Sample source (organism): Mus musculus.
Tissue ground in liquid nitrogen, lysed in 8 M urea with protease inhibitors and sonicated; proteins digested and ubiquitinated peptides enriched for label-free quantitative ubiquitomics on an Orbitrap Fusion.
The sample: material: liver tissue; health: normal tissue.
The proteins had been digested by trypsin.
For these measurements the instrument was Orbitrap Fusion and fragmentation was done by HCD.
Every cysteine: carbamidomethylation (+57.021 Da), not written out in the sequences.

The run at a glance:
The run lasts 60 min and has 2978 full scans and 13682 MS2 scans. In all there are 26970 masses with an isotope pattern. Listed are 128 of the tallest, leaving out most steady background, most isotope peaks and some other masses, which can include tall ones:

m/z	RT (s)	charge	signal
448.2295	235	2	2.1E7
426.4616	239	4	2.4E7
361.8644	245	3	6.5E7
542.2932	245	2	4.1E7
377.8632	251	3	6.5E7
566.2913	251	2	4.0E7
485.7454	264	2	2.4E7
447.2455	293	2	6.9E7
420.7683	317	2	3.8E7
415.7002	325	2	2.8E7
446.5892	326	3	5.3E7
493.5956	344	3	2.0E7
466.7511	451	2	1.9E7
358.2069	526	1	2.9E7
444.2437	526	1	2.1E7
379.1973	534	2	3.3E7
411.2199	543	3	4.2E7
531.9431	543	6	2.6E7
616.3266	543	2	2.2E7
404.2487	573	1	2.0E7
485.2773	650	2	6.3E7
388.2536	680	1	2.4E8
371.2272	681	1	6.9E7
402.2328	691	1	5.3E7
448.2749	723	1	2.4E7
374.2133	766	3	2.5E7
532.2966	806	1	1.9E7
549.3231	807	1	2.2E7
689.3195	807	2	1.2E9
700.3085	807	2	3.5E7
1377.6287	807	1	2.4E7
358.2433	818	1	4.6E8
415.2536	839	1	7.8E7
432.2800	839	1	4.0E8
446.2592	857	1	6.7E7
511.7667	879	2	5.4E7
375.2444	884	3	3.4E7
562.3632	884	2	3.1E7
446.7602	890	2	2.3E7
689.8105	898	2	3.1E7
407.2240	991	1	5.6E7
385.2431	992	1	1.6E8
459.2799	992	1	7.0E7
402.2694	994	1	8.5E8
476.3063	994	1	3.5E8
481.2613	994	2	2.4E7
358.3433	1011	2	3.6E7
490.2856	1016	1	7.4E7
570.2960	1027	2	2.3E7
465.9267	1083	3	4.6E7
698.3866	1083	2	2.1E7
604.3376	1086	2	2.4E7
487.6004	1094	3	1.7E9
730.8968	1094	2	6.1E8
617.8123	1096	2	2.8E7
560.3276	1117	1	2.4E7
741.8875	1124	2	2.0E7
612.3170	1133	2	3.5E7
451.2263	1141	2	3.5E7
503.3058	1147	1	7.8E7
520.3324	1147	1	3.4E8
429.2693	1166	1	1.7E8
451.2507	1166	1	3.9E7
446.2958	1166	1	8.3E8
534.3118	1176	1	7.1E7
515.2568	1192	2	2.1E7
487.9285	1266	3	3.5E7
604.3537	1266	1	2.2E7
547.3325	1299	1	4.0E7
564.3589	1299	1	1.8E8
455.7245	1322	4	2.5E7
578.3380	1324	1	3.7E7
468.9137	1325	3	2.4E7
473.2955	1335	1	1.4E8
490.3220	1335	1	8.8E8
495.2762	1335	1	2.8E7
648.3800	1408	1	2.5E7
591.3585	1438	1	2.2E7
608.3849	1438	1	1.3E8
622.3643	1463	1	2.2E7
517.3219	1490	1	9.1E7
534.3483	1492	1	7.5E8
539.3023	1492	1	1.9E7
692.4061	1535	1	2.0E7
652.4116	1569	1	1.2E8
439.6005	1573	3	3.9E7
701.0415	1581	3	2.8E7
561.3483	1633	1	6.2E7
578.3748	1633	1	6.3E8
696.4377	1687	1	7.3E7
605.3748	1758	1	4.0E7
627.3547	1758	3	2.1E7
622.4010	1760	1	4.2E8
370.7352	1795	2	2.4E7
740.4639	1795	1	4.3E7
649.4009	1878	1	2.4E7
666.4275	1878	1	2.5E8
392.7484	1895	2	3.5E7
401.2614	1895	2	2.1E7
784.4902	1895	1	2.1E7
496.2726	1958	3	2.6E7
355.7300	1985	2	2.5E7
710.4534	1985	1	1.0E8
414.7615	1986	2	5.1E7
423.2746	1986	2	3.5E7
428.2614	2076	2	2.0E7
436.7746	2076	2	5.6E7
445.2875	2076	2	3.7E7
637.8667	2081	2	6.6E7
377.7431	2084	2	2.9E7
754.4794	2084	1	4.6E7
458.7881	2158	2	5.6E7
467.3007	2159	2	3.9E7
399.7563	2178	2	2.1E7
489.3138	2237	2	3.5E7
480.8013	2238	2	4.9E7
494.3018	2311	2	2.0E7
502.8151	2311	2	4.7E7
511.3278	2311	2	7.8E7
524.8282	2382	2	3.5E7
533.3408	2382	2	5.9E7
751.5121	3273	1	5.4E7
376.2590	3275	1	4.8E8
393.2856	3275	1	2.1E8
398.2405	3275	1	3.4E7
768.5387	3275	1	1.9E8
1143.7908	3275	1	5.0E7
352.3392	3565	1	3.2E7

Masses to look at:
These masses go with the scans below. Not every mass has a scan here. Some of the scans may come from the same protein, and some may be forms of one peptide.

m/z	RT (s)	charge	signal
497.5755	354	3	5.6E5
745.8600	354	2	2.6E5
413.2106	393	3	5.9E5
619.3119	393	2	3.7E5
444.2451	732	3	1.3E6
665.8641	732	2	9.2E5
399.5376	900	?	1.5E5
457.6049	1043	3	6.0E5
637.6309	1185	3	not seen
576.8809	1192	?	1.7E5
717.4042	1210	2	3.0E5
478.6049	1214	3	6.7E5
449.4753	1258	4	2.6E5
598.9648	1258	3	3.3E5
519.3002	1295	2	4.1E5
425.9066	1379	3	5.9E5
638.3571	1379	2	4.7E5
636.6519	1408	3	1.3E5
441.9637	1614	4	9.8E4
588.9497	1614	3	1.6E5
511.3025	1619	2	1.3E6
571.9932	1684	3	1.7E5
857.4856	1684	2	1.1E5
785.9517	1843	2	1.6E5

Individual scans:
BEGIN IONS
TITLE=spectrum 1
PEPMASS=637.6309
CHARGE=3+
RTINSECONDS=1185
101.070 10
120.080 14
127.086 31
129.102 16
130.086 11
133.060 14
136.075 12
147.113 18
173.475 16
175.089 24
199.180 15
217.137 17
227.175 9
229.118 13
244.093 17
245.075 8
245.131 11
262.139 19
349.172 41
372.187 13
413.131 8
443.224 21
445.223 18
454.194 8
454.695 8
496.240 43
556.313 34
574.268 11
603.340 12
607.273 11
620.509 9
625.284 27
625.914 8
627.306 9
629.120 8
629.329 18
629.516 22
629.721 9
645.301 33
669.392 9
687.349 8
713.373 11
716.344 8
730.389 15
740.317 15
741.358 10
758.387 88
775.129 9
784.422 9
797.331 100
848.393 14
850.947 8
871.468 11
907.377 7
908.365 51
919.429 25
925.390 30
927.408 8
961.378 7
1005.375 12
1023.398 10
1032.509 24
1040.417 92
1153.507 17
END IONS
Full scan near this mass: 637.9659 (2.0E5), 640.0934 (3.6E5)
Ion assignments: imm. Q (101.070), imm. F (120.080), y1-H2O (129.102), y1-NH3 (130.086), y1 (147.113), y3²⁺ (175.089), internal LI-CO (199.180), internal LI (227.175), internal ID (229.118), internal DQ (244.093), internal DE (245.075), y2 (262.139), y3 (349.172), internal K[GG]E (372.187), internal K[GG]EA (443.224), b3 (445.223), y8-H2O²⁺ (454.194), y8-H2O²⁺+i (454.695), y4 (496.240), internal K[GG]EAL (556.313), b4 (574.268), y5-H2O (607.273), y5 (625.284), b5 (645.301), a6 (730.389), y6 (740.317), b6-NH3 (741.358), b6 (758.387), y7 (797.331), b7 (871.468), y8-H2O (907.377), y8-NH3 (908.365), y8 (925.390), y9-NH3 (1023.398), y9 (1040.417), y10 (1153.507)
What it could be:
#1 AMK[GG]EALIDQGDEFSDK, probability 99%
Protein: Cytochrome P450 2C70 (Cyp2c70, Q91W64)

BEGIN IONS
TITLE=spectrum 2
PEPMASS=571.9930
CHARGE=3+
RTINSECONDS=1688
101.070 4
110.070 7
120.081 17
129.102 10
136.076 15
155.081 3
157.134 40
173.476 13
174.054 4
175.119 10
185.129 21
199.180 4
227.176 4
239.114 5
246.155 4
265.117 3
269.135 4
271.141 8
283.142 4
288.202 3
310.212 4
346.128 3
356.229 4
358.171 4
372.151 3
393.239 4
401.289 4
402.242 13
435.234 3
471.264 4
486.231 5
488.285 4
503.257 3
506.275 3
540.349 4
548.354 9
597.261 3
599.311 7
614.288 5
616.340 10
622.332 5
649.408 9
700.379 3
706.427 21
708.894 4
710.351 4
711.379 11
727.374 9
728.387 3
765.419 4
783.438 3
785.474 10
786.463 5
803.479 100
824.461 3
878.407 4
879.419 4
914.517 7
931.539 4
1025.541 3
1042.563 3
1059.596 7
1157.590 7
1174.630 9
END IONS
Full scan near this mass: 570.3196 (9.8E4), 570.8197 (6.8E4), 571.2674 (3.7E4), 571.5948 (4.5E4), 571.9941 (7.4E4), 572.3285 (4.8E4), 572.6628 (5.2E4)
Ion assignments: imm. Q (101.070), imm. F (120.081), internal PG (155.081), a2 (157.134), y1 (175.119), b2 (185.129), internal LL-CO (199.180), internal LL (227.176), internal QPG (283.142), y2 (288.202), internal LK[GG] (356.229), internal K[GG]D (358.171), internal DQQ (372.151), y7-H2O²⁺ (393.239), y3 (401.289), y7²⁺ (402.242), internal K[GG]DQ (486.231), b4 (540.349), y4 (548.354), internal LK[GG]DQ (599.311), internal K[GG]DQQ (614.288), y5 (649.408), y11-NH3²⁺ (700.379), y6 (706.427), y11²⁺ (708.894), y12²⁺ (765.419), b6 (783.438), y7-H2O (785.474), y7-NH3 (786.463), y7 (803.479), y8-NH3 (914.517), y8 (931.539), y9-NH3 (1042.563), y9 (1059.596), y10-NH3 (1157.590), y10 (1174.630)
What it could be:
#1 ALLK[GG]DQQPGTFLLR, probability 99%
Protein: Signal transducer and activator of transcription 1 (Stat1, P42225)

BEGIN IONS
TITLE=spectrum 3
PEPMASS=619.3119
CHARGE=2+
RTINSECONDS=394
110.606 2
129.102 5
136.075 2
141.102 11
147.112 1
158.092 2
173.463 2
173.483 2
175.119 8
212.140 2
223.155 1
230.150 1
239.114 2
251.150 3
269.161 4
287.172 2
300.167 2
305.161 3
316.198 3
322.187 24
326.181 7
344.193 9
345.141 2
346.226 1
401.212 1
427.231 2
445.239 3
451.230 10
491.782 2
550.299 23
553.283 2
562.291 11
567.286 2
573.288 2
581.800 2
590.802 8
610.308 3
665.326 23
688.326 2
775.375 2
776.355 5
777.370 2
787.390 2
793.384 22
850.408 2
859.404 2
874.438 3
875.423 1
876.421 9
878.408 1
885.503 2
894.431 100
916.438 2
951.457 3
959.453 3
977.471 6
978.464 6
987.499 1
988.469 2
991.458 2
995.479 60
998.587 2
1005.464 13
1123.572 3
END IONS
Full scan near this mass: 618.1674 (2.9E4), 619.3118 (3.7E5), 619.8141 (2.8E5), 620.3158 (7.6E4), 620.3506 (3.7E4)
Ion assignments: y1-NH3 (158.092), y1 (175.119), y2-NH3 (305.161), a2 (316.198), y2 (322.187), b2-H2O (326.181), b2 (344.193), internal TQD (345.141), b3-H2O (427.231), b3 (445.239), y3 (451.230), y4 (550.299), precursor-H2O²⁺ (610.308), y5 (665.326), b5 (688.326), y6-H2O (775.375), y6-NH3 (776.355), b6 (787.390), y6 (793.384), y7-H2O (876.421), y7 (894.431), b7 (916.438), y8-H2O (977.471), y8 (995.479)
What it could be:
#1 K[GG]TTQDVEFR, probability 99%
Protein: Cytochrome P450 2C70 (Cyp2c70, Q91W64)

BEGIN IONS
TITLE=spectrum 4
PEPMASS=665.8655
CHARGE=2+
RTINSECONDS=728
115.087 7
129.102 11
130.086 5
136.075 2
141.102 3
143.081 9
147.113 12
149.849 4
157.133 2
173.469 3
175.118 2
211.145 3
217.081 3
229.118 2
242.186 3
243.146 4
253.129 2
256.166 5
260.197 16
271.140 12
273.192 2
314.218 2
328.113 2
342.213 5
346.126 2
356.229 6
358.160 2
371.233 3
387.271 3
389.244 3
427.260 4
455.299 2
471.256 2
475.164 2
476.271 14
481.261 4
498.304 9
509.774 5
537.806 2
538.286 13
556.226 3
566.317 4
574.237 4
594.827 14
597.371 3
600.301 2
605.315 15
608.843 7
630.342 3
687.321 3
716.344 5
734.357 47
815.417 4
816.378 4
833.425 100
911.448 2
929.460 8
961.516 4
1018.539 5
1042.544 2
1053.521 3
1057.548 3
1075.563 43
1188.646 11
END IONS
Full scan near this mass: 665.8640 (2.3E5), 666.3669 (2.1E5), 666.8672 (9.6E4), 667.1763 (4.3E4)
Ion assignments: a2 (115.087), y1-H2O (129.102), y1-NH3 (130.086), b2 (143.081), y1 (147.113), internal ES (217.081), internal VE (229.118), y2-H2O (242.186), b3 (256.166), y2 (260.197), internal K[GG]V-CO (314.218), internal EES-H2O (328.113), internal K[GG]V (342.213), internal EES (346.126), internal LK[GG] (356.229), internal VEE (358.160), y3-H2O (371.233), y3 (389.244), internal LK[GG]V (455.299), internal K[GG]VE (471.256), internal EESE (475.164), y4 (476.271), b4 (498.304), y8²⁺ (538.286), y9²⁺ (594.827), b5 (597.371), internal K[GG]VEE (600.301), y5 (605.315), y10²⁺ (630.342), y6-H2O (716.344), y6 (734.357), y7-H2O (815.417), y7 (833.425), b9-H2O (1053.521), y8-H2O (1057.548), y8 (1075.563), y9 (1188.646)
What it could be:
#1 AALK[GG]VEESELK, probability 99%
Protein: Ferroportin (Slc40a1, Q9JHI9)

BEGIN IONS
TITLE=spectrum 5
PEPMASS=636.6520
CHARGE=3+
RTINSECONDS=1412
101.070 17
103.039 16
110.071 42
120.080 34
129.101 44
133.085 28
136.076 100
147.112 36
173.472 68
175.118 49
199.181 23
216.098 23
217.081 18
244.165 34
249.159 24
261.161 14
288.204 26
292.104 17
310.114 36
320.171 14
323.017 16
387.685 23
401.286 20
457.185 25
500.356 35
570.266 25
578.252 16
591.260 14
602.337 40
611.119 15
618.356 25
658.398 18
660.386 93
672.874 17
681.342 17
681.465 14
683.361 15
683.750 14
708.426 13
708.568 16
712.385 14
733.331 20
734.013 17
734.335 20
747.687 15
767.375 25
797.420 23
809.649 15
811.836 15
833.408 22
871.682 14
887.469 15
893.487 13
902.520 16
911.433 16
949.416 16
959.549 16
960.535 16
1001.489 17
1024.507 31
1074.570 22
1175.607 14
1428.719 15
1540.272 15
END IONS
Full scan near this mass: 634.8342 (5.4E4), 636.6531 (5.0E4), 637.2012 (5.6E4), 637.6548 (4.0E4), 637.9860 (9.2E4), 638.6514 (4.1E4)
Ion assignments: imm. H (110.071), imm. F (120.080), imm. Y (136.076), y1 (175.118), y2 (288.204), b3-H2O (292.104), b3 (310.114), y3 (401.286), b4 (457.185), y4 (500.356), b5 (570.266), y5 (660.386), b6 (733.331), y6 (902.520), b8 (949.416), y7 (959.549), y8 (1074.570), y9 (1175.607)
What it could be:
#1 GDHFLYTN[Deamidated]GK[GG]CVILR, probability 90%
Protein: WD repeat-containing protein 1 (Wdr1, O88342)

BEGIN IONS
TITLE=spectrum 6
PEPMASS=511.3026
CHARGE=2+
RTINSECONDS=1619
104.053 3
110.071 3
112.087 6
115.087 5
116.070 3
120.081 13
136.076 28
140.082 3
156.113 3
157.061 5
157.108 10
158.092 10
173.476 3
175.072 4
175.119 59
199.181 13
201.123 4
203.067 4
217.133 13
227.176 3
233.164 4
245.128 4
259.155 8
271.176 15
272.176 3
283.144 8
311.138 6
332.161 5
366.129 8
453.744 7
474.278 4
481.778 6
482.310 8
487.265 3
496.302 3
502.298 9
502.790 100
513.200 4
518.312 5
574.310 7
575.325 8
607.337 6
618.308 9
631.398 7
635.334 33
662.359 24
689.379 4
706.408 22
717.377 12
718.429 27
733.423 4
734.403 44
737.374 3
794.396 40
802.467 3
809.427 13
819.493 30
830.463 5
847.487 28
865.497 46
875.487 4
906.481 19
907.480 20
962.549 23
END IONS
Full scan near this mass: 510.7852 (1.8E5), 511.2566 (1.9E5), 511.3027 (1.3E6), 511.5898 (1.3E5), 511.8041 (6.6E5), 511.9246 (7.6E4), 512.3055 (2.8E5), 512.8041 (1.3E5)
Ion assignments: imm. M (104.053), imm. R-NH3 (112.087), imm. F (120.081), y1-H2O (157.108), y1-NH3 (158.092), y1 (175.119), internal SL (201.123), y2-NH3 (271.176), b4-NH3 (487.265), precursor-H2O²⁺ (502.298), precursor-NH3²⁺ (502.790), y4 (518.312), a5 (607.337), b5-NH3 (618.308), y5 (631.398), b5 (635.334), a6 (706.408), b6-NH3 (717.377), y6 (718.429), b6 (734.403), a7 (819.493), b7-NH3 (830.463), b7 (847.487), y7 (865.497)
What it could be:
#1 RFSLMVLR, probability 99%
Protein: Cytochrome P450 2C70 (Cyp2c70, Q91W64)

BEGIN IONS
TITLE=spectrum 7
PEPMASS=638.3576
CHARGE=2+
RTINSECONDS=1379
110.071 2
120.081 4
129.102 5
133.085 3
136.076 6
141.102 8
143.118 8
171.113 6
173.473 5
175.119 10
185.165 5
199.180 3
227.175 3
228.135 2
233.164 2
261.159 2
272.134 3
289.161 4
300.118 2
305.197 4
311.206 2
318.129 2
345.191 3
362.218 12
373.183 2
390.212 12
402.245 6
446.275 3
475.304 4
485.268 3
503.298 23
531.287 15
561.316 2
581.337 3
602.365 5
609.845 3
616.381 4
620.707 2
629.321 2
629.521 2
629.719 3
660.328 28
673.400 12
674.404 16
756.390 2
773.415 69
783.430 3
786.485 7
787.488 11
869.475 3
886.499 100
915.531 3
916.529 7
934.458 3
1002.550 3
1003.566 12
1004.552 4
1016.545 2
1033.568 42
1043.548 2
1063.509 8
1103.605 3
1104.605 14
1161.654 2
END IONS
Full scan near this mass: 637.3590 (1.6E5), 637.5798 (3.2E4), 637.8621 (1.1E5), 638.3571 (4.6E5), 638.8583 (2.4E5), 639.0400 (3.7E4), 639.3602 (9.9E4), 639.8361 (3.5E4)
Ion assignments: imm. F (120.081), y1 (175.119), internal IL-CO (199.180), internal IL (227.175), internal IN (228.135), internal FI-CO (233.164), internal FI (261.159), y2-NH3 (272.134), y2 (289.161), a2 (362.218), b2-NH3 (373.183), b2 (390.212), y3 (402.245), a3 (475.304), b7-H2O²⁺ (485.268), b3 (503.298), y4 (531.287), b4 (616.381), y5 (660.328), y6-NH3 (756.390), y6 (773.415), y7-NH3 (869.475), y7 (886.499), y8-NH3 (1016.545), y8 (1033.568)
What it could be:
#1 K[GG]FILEEINR, probability 99%
Protein: Cytochrome P450 2C70 (Cyp2c70, Q91W64)

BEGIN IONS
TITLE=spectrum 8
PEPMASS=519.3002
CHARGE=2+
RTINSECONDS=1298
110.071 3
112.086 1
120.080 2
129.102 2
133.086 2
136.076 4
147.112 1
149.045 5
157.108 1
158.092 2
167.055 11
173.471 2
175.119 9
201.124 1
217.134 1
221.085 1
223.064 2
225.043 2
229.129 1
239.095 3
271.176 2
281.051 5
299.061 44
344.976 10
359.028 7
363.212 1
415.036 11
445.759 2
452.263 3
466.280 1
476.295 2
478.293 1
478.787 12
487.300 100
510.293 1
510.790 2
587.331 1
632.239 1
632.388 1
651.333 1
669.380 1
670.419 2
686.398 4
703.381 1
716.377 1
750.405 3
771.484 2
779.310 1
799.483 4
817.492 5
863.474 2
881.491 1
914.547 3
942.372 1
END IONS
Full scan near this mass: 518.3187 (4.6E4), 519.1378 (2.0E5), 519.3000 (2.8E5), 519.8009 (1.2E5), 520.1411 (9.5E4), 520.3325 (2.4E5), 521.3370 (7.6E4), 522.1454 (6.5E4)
Relative to scan 6, the neutral mass is about 16.00 Da heavier. The peaks in common include scan 6's y1. Shifted by that mass: that scan's b5 to 651.333, b6 to 750.405, b7 to 863.474, y7 to 881.491.
Ion assignments: imm. R-NH3 (112.086), imm. F (120.080), y1-H2O (157.108), y1-NH3 (158.092), y1 (175.119), y2-NH3 (271.176), a3 (363.212), precursor-CH4SO²⁺ (487.300), precursor-H2O²⁺ (510.293), precursor-NH3²⁺ (510.790), b5-CH4SO (587.331), b5 (651.333), b6-CH4SO (686.398), b6 (750.405), b7-CH4SO (799.483), y7-CH4SO (817.492), b7 (863.474), y7 (881.491)
What it could be:
#1 RFSLM[Oxidation]VLR, probability 70%
#2 RFTLMTLR, probability 20%
Protein: Cytochrome P450 2C70 (Cyp2c70, Q91W64), if the peptide is right

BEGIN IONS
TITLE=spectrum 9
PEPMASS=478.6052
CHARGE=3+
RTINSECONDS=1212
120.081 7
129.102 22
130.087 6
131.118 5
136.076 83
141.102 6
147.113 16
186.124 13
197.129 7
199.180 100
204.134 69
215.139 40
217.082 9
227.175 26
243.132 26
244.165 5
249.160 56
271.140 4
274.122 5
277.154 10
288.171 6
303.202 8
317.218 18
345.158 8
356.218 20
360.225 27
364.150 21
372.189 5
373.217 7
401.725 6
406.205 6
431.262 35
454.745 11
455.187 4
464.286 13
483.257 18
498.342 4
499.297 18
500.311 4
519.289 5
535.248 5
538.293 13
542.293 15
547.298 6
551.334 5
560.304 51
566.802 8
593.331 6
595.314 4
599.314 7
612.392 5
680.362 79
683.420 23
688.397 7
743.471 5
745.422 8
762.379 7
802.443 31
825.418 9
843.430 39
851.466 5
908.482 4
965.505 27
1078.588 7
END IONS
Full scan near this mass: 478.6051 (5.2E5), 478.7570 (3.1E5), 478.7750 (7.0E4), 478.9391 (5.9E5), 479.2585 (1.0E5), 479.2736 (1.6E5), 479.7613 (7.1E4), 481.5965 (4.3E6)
Ion assignments: y1-H2O (129.102), y1-NH3 (130.087), imm. Y (136.076), y1 (147.113), y2-H2O (186.124), a2 (199.180), y2 (204.134), internal IE-CO (215.139), b2 (227.175), internal IE (243.132), y3 (303.202), b3 (356.218), y4 (360.225), internal K[GG]E (372.189), y7²⁺ (401.725), y5 (431.262), y8²⁺ (483.257), internal YK[GG]E (535.248), y6-H2O (542.293), y6 (560.304), y10-H2O²⁺ (595.314), y7 (802.443), y8 (965.505), y9 (1078.588)
What it could be:
#1 LIELYK[GG]EAGVGK, probability 99%
Protein: Transaldolase (Taldo1, Q93092)
Apparently also in the isolation window: LYSEFLGK (2+, m/z 478.76): b2 (277.154), y3 (317.218), y4 (464.286), y5 (593.331), y6 (680.362), y7 (843.430)

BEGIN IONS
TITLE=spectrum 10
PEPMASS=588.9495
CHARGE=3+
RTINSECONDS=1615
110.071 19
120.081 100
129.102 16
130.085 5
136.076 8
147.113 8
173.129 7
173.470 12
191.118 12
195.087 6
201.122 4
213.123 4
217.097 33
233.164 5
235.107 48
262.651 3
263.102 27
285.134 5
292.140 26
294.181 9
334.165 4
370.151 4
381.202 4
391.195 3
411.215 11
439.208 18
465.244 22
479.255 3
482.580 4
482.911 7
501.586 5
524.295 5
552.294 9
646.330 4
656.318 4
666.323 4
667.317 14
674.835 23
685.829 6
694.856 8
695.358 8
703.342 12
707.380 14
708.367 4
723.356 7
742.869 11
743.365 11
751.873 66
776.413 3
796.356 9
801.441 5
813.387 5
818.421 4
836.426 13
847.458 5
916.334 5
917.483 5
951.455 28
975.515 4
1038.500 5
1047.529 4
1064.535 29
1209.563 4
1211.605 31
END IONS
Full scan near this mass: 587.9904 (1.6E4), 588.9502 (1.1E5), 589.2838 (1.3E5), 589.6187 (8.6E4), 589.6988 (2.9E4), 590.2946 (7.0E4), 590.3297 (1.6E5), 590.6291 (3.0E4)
Ion assignments: imm. H (110.071), imm. F (120.081), y1-H2O (129.102), y1-NH3 (130.085), y1 (147.113), internal GH (195.087), a2 (235.107), b2 (263.102), internal HF (285.134), internal PGH (292.140), y2 (294.181), y3-NH3 (391.195), internal PGHF (439.208), y4 (465.244), y12³⁺ (501.586), internal PGHFL (552.294), y10-NH3²⁺ (666.323), internal PGHFLD (667.317), y10²⁺ (674.835), y11²⁺ (703.342), y5 (707.380), y12-H2O²⁺ (742.869), y12-NH3²⁺ (743.365), y12²⁺ (751.873), y6-H2O (818.421), y6 (836.426), y7 (951.455), y8 (1064.535), y9 (1211.605)
What it could be:
#1 FDPGHFLDEK[GG]GNFK, probability 99%
Protein: Cytochrome P450 2C70 (Cyp2c70, Q91W64)

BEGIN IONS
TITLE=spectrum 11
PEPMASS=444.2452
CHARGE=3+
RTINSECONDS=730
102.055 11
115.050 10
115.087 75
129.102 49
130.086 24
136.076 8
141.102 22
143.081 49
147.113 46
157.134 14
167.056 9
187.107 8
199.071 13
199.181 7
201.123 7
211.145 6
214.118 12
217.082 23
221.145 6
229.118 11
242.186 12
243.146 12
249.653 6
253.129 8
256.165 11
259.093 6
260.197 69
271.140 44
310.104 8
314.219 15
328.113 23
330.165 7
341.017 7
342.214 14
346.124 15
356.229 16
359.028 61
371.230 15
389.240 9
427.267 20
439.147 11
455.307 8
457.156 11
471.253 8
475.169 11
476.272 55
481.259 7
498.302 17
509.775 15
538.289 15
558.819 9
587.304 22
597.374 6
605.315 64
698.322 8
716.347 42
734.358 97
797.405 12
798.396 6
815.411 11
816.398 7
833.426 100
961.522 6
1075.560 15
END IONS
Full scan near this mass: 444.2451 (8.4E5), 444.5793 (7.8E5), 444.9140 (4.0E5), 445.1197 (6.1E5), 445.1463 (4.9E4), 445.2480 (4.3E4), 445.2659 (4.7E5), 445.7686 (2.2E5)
The same neutral mass as scan 4, in a different charge state and at about the same time. Recurring here: scan 4's y2, y3, y4, y5, y6, y7, y8 and y8²⁺.
Ion assignments: imm. E (102.055), a2 (115.087), y1-H2O (129.102), y1-NH3 (130.086), b2 (143.081), y1 (147.113), internal ES-H2O (199.071), internal VE-CO (201.123), internal ES (217.082), internal VE (229.118), y2-H2O (242.186), b4²⁺ (249.653), b3 (256.165), internal EE (259.093), y2 (260.197), internal K[GG]V-CO (314.219), internal EES-H2O (328.113), internal SEL (330.165), internal K[GG]V (342.214), internal EES (346.124), internal LK[GG] (356.229), y3-H2O (371.230), y3 (389.240), internal ALK[GG] (427.267), internal K[GG]VE (471.253), internal EESE (475.169), y4 (476.272), b4 (498.302), y8²⁺ (538.289), y5-H2O (587.304), b5 (597.374), y5 (605.315), y6-H2O (716.347), y6 (734.358), y7-H2O (815.411), y7-NH3 (816.398), y7 (833.426), y8 (1075.560)
What it could be:
#1 AALK[GG]VEESELK, probability 99%
Protein: Ferroportin (Slc40a1, Q9JHI9)

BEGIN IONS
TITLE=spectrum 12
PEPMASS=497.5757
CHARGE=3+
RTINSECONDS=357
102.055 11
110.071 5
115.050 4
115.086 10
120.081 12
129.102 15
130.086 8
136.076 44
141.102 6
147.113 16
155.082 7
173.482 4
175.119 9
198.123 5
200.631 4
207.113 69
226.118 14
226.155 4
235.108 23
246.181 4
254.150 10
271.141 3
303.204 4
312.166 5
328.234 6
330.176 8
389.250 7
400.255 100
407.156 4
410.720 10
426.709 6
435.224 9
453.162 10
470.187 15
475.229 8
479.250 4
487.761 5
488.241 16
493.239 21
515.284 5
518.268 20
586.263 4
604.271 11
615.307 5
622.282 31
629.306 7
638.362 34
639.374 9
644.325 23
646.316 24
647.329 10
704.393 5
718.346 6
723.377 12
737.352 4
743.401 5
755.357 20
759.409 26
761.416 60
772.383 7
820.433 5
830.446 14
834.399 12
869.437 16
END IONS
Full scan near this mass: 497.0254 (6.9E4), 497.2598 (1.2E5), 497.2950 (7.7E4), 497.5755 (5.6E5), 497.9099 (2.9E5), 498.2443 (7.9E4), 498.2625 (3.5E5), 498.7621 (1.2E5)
Ion assignments: imm. E (102.055), y1-H2O (129.102), y1-NH3 (130.086), imm. Y (136.076), y1 (147.113), y4²⁺ (200.631), y2 (246.181), internal PGV (254.150), y3 (303.204), b2-H2O (312.166), b2 (330.176), y4 (400.255), y8-NH3²⁺ (426.709), y8²⁺ (435.224), internal PQED (470.187), b3-H2O (475.229), b3 (493.239), y5 (515.284), b4-H2O (604.271), b4 (622.282), y6 (644.325), y7-NH3 (755.357), y7 (772.383), y8 (869.437)
What it could be:
#1 K[GG]SYEPQEDPGVK, probability 99%
Protein: Transaldolase (Taldo1, Q93092)

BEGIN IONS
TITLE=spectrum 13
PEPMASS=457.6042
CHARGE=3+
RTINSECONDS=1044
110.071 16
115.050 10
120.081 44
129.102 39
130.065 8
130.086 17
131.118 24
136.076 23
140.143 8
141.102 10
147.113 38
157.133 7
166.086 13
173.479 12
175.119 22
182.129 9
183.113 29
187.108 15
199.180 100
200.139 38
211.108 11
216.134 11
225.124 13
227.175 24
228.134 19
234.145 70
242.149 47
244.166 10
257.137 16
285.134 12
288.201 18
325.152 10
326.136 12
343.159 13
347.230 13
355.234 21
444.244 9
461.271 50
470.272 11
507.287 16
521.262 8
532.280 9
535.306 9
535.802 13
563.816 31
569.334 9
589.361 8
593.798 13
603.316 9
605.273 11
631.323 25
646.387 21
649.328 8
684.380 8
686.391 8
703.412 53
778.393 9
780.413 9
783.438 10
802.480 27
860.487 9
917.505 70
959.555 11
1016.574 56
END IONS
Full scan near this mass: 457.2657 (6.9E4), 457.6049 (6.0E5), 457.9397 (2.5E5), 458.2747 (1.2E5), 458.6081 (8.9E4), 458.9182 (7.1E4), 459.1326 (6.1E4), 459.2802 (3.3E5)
Ion assignments: y1-H2O (129.102), y1-NH3 (130.086), y1 (147.113), a2 (199.180), internal QV-CO (200.139), y2-H2O (216.134), b2 (227.175), internal QV (228.134), y2 (234.145), internal LQ (242.149), internal QVD (343.159), y3 (347.230), b3 (355.234), y4-NH3 (444.244), y4 (461.271), internal K[GG]NI (470.272), y9-H2O²⁺ (563.816), b5 (569.334), y5 (703.412), y6 (802.480), y7 (917.505), y8 (1016.574)
What it could be:
#1 ILQVDVK[GG]NISK, probability 99%
Protein: Cytochrome P450 2C70 (Cyp2c70, Q91W64)

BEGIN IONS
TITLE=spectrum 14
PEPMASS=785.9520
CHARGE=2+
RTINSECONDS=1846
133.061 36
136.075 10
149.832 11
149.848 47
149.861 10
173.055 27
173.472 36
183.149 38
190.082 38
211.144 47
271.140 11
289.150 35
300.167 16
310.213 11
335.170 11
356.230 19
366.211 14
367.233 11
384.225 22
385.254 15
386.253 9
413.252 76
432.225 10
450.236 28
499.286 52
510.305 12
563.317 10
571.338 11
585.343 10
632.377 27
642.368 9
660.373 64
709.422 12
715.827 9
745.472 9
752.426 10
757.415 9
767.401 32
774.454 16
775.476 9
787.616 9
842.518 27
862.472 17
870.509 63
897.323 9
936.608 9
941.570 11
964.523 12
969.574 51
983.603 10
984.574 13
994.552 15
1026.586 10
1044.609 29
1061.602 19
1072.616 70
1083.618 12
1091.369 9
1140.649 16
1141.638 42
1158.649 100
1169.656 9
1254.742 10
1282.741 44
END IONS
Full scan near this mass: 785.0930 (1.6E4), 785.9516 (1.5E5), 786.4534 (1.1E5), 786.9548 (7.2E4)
Ion assignments: y1 (133.061), y2-NH3 (173.055), internal LP-CO (183.149), y2 (190.082), internal LP (211.144), y3-H2O (271.140), y3 (289.150), b2 (300.167), internal PIV (310.213), internal K[GG]L (356.230), internal PIVG (367.233), y4-H2O (384.225), a3 (385.254), b3 (413.252), internal PPGPT (450.236), y5 (499.286), b4 (510.305), internal PGPTPL (563.317), b11²⁺ (585.343), y7 (709.422), b8 (862.472), y11 (1061.602), b10 (1072.616), y12-H2O (1140.649), y12-NH3 (1141.638), y12 (1158.649), b11 (1169.656), b12 (1282.741)
What it could be:
#1 GK[GG]LPPGPTPLPIVGN, probability 99%
Protein: Cytochrome P450 2C70 (Cyp2c70, Q91W64)

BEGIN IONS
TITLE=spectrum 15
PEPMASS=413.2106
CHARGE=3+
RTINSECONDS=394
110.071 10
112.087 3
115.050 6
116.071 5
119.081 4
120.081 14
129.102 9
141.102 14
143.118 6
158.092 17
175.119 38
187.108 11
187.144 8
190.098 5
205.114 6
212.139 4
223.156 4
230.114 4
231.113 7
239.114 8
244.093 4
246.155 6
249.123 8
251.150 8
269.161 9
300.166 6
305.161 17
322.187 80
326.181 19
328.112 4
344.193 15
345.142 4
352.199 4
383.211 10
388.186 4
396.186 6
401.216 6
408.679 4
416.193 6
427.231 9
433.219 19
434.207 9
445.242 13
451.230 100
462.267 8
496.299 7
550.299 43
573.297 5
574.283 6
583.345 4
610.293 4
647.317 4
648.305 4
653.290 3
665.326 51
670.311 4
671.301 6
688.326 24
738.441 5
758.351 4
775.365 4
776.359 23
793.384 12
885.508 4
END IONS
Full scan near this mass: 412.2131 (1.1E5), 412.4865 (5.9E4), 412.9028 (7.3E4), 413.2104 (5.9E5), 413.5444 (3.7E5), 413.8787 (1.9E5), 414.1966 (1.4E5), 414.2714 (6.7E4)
Same neutral mass as scan 3, at another charge and at about the same time. The peaks in common include scan 3's b3, b5, y1, y2, y3, y4, y5 and y6.
Ion assignments: imm. R-NH3 (112.087), imm. F (120.081), y1-NH3 (158.092), y1 (175.119), internal TQ (230.114), internal QD (244.093), y2-NH3 (305.161), y2 (322.187), b2-H2O (326.181), b2 (344.193), internal TQD (345.142), y6-H2O²⁺ (388.186), b3-H2O (427.231), y3-H2O (433.219), y3-NH3 (434.207), b3 (445.242), y3 (451.230), y4 (550.299), b4 (573.297), y5-H2O (647.317), y5-NH3 (648.305), y5 (665.326), b5-H2O (670.311), b5-NH3 (671.301), b5 (688.326), y6-NH3 (776.359), y6 (793.384)
What it could be:
#1 K[GG]TTQDVEFR, probability 99%
Protein: Cytochrome P450 2C70 (Cyp2c70, Q91W64)

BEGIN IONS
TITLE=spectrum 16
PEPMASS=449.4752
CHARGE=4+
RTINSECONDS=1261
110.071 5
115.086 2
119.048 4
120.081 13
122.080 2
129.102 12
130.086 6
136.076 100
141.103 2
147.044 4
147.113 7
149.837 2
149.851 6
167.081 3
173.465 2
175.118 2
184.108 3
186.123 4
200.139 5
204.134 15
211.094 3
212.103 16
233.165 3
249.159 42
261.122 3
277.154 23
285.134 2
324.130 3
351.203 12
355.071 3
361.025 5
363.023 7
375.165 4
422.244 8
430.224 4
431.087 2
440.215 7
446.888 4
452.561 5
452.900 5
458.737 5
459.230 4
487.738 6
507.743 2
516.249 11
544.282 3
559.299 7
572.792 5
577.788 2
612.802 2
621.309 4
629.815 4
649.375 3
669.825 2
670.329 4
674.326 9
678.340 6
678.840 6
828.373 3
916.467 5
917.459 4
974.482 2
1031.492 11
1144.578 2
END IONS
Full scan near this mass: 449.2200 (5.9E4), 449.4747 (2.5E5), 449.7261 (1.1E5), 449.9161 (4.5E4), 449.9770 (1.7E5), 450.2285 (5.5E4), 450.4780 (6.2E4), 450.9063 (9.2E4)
Ion assignments: imm. H (110.071), imm. F (120.081), y1-H2O (129.102), y1-NH3 (130.086), imm. Y (136.076), y1 (147.113), internal PN-CO (184.108), y2-H2O (186.123), y2 (204.134), internal PN (212.103), a2 (249.159), internal YP (261.122), b2 (277.154), internal DHA (324.130), y3 (351.203), internal YPN (375.165), y4 (422.244), b3 (440.215), y11³⁺ (452.561), y11³⁺+i (452.900), y7²⁺ (458.737), y8²⁺ (516.249), y5 (559.299), y9²⁺ (572.792), y10²⁺ (629.815), y11-NH3²⁺ (669.825), y11-NH3²⁺+i (670.329), y6 (674.326), y11²⁺ (678.340), y11²⁺+i (678.840), y7 (916.467), y8 (1031.492), y9 (1144.578)
What it could be:
#1 YLYPNIDK[GG]DHAFGK, probability 99%
Protein: Signal transducer and activator of transcription 1 (Stat1, P42225)

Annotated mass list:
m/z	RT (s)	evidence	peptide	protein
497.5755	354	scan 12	K[GG]SYEPQEDPGVK	Taldo1
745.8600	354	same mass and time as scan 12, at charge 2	K[GG]SYEPQEDPGVK	Taldo1
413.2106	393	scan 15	K[GG]TTQDVEFR	Cyp2c70
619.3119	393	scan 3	K[GG]TTQDVEFR	Cyp2c70
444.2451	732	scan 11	AALK[GG]VEESELK	Slc40a1
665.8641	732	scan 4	AALK[GG]VEESELK	Slc40a1
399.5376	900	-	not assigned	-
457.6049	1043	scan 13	ILQVDVK[GG]NISK	Cyp2c70
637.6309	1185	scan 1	AMK[GG]EALIDQGDEFSDK	Cyp2c70
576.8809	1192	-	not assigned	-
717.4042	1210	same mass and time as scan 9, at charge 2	LIELYK[GG]EAGVGK	Taldo1
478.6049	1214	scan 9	LIELYK[GG]EAGVGK	Taldo1
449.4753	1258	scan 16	YLYPNIDK[GG]DHAFGK	Stat1
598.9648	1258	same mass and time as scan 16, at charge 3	YLYPNIDK[GG]DHAFGK	Stat1
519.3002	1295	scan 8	RFSLM[Oxidation]VLR (uncertain)	Cyp2c70, if the peptide is right
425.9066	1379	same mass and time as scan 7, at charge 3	K[GG]FILEEINR	Cyp2c70
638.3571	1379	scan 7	K[GG]FILEEINR	Cyp2c70
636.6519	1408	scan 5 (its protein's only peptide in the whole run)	GDHFLYTN[Deamidated]GK[GG]CVILR	Wdr1 (rests on one peptide)
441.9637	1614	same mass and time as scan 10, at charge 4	FDPGHFLDEK[GG]GNFK	Cyp2c70
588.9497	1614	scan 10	FDPGHFLDEK[GG]GNFK	Cyp2c70
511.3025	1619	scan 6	RFSLMVLR	Cyp2c70
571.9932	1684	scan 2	ALLK[GG]DQQPGTFLLR	Stat1
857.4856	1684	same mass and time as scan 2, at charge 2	ALLK[GG]DQQPGTFLLR	Stat1
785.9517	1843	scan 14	GK[GG]LPPGPTPLPIVGN	Cyp2c70

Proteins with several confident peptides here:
- Scans 1, 3, 6, 7, 10, 13, 14 and 15: 7 peptides of Cytochrome P450 2C70 (Cyp2c70, Q91W64). These scans cover residues 27-52, 82-97, 125-132, 241-249, 368-376 and 406-419 of its 489 residues. Scan 8 may belong here too.
- Scans 2 and 16: 2 peptides of Signal transducer and activator of transcription 1 (Stat1, P42225). These scans cover residues 589-602 and 666-679 of its 749 residues.
- Scans 9 and 12: 2 peptides of Transaldolase (Taldo1, Q93092). These scans cover residues 125-136 and 204-215 of its 337 residues.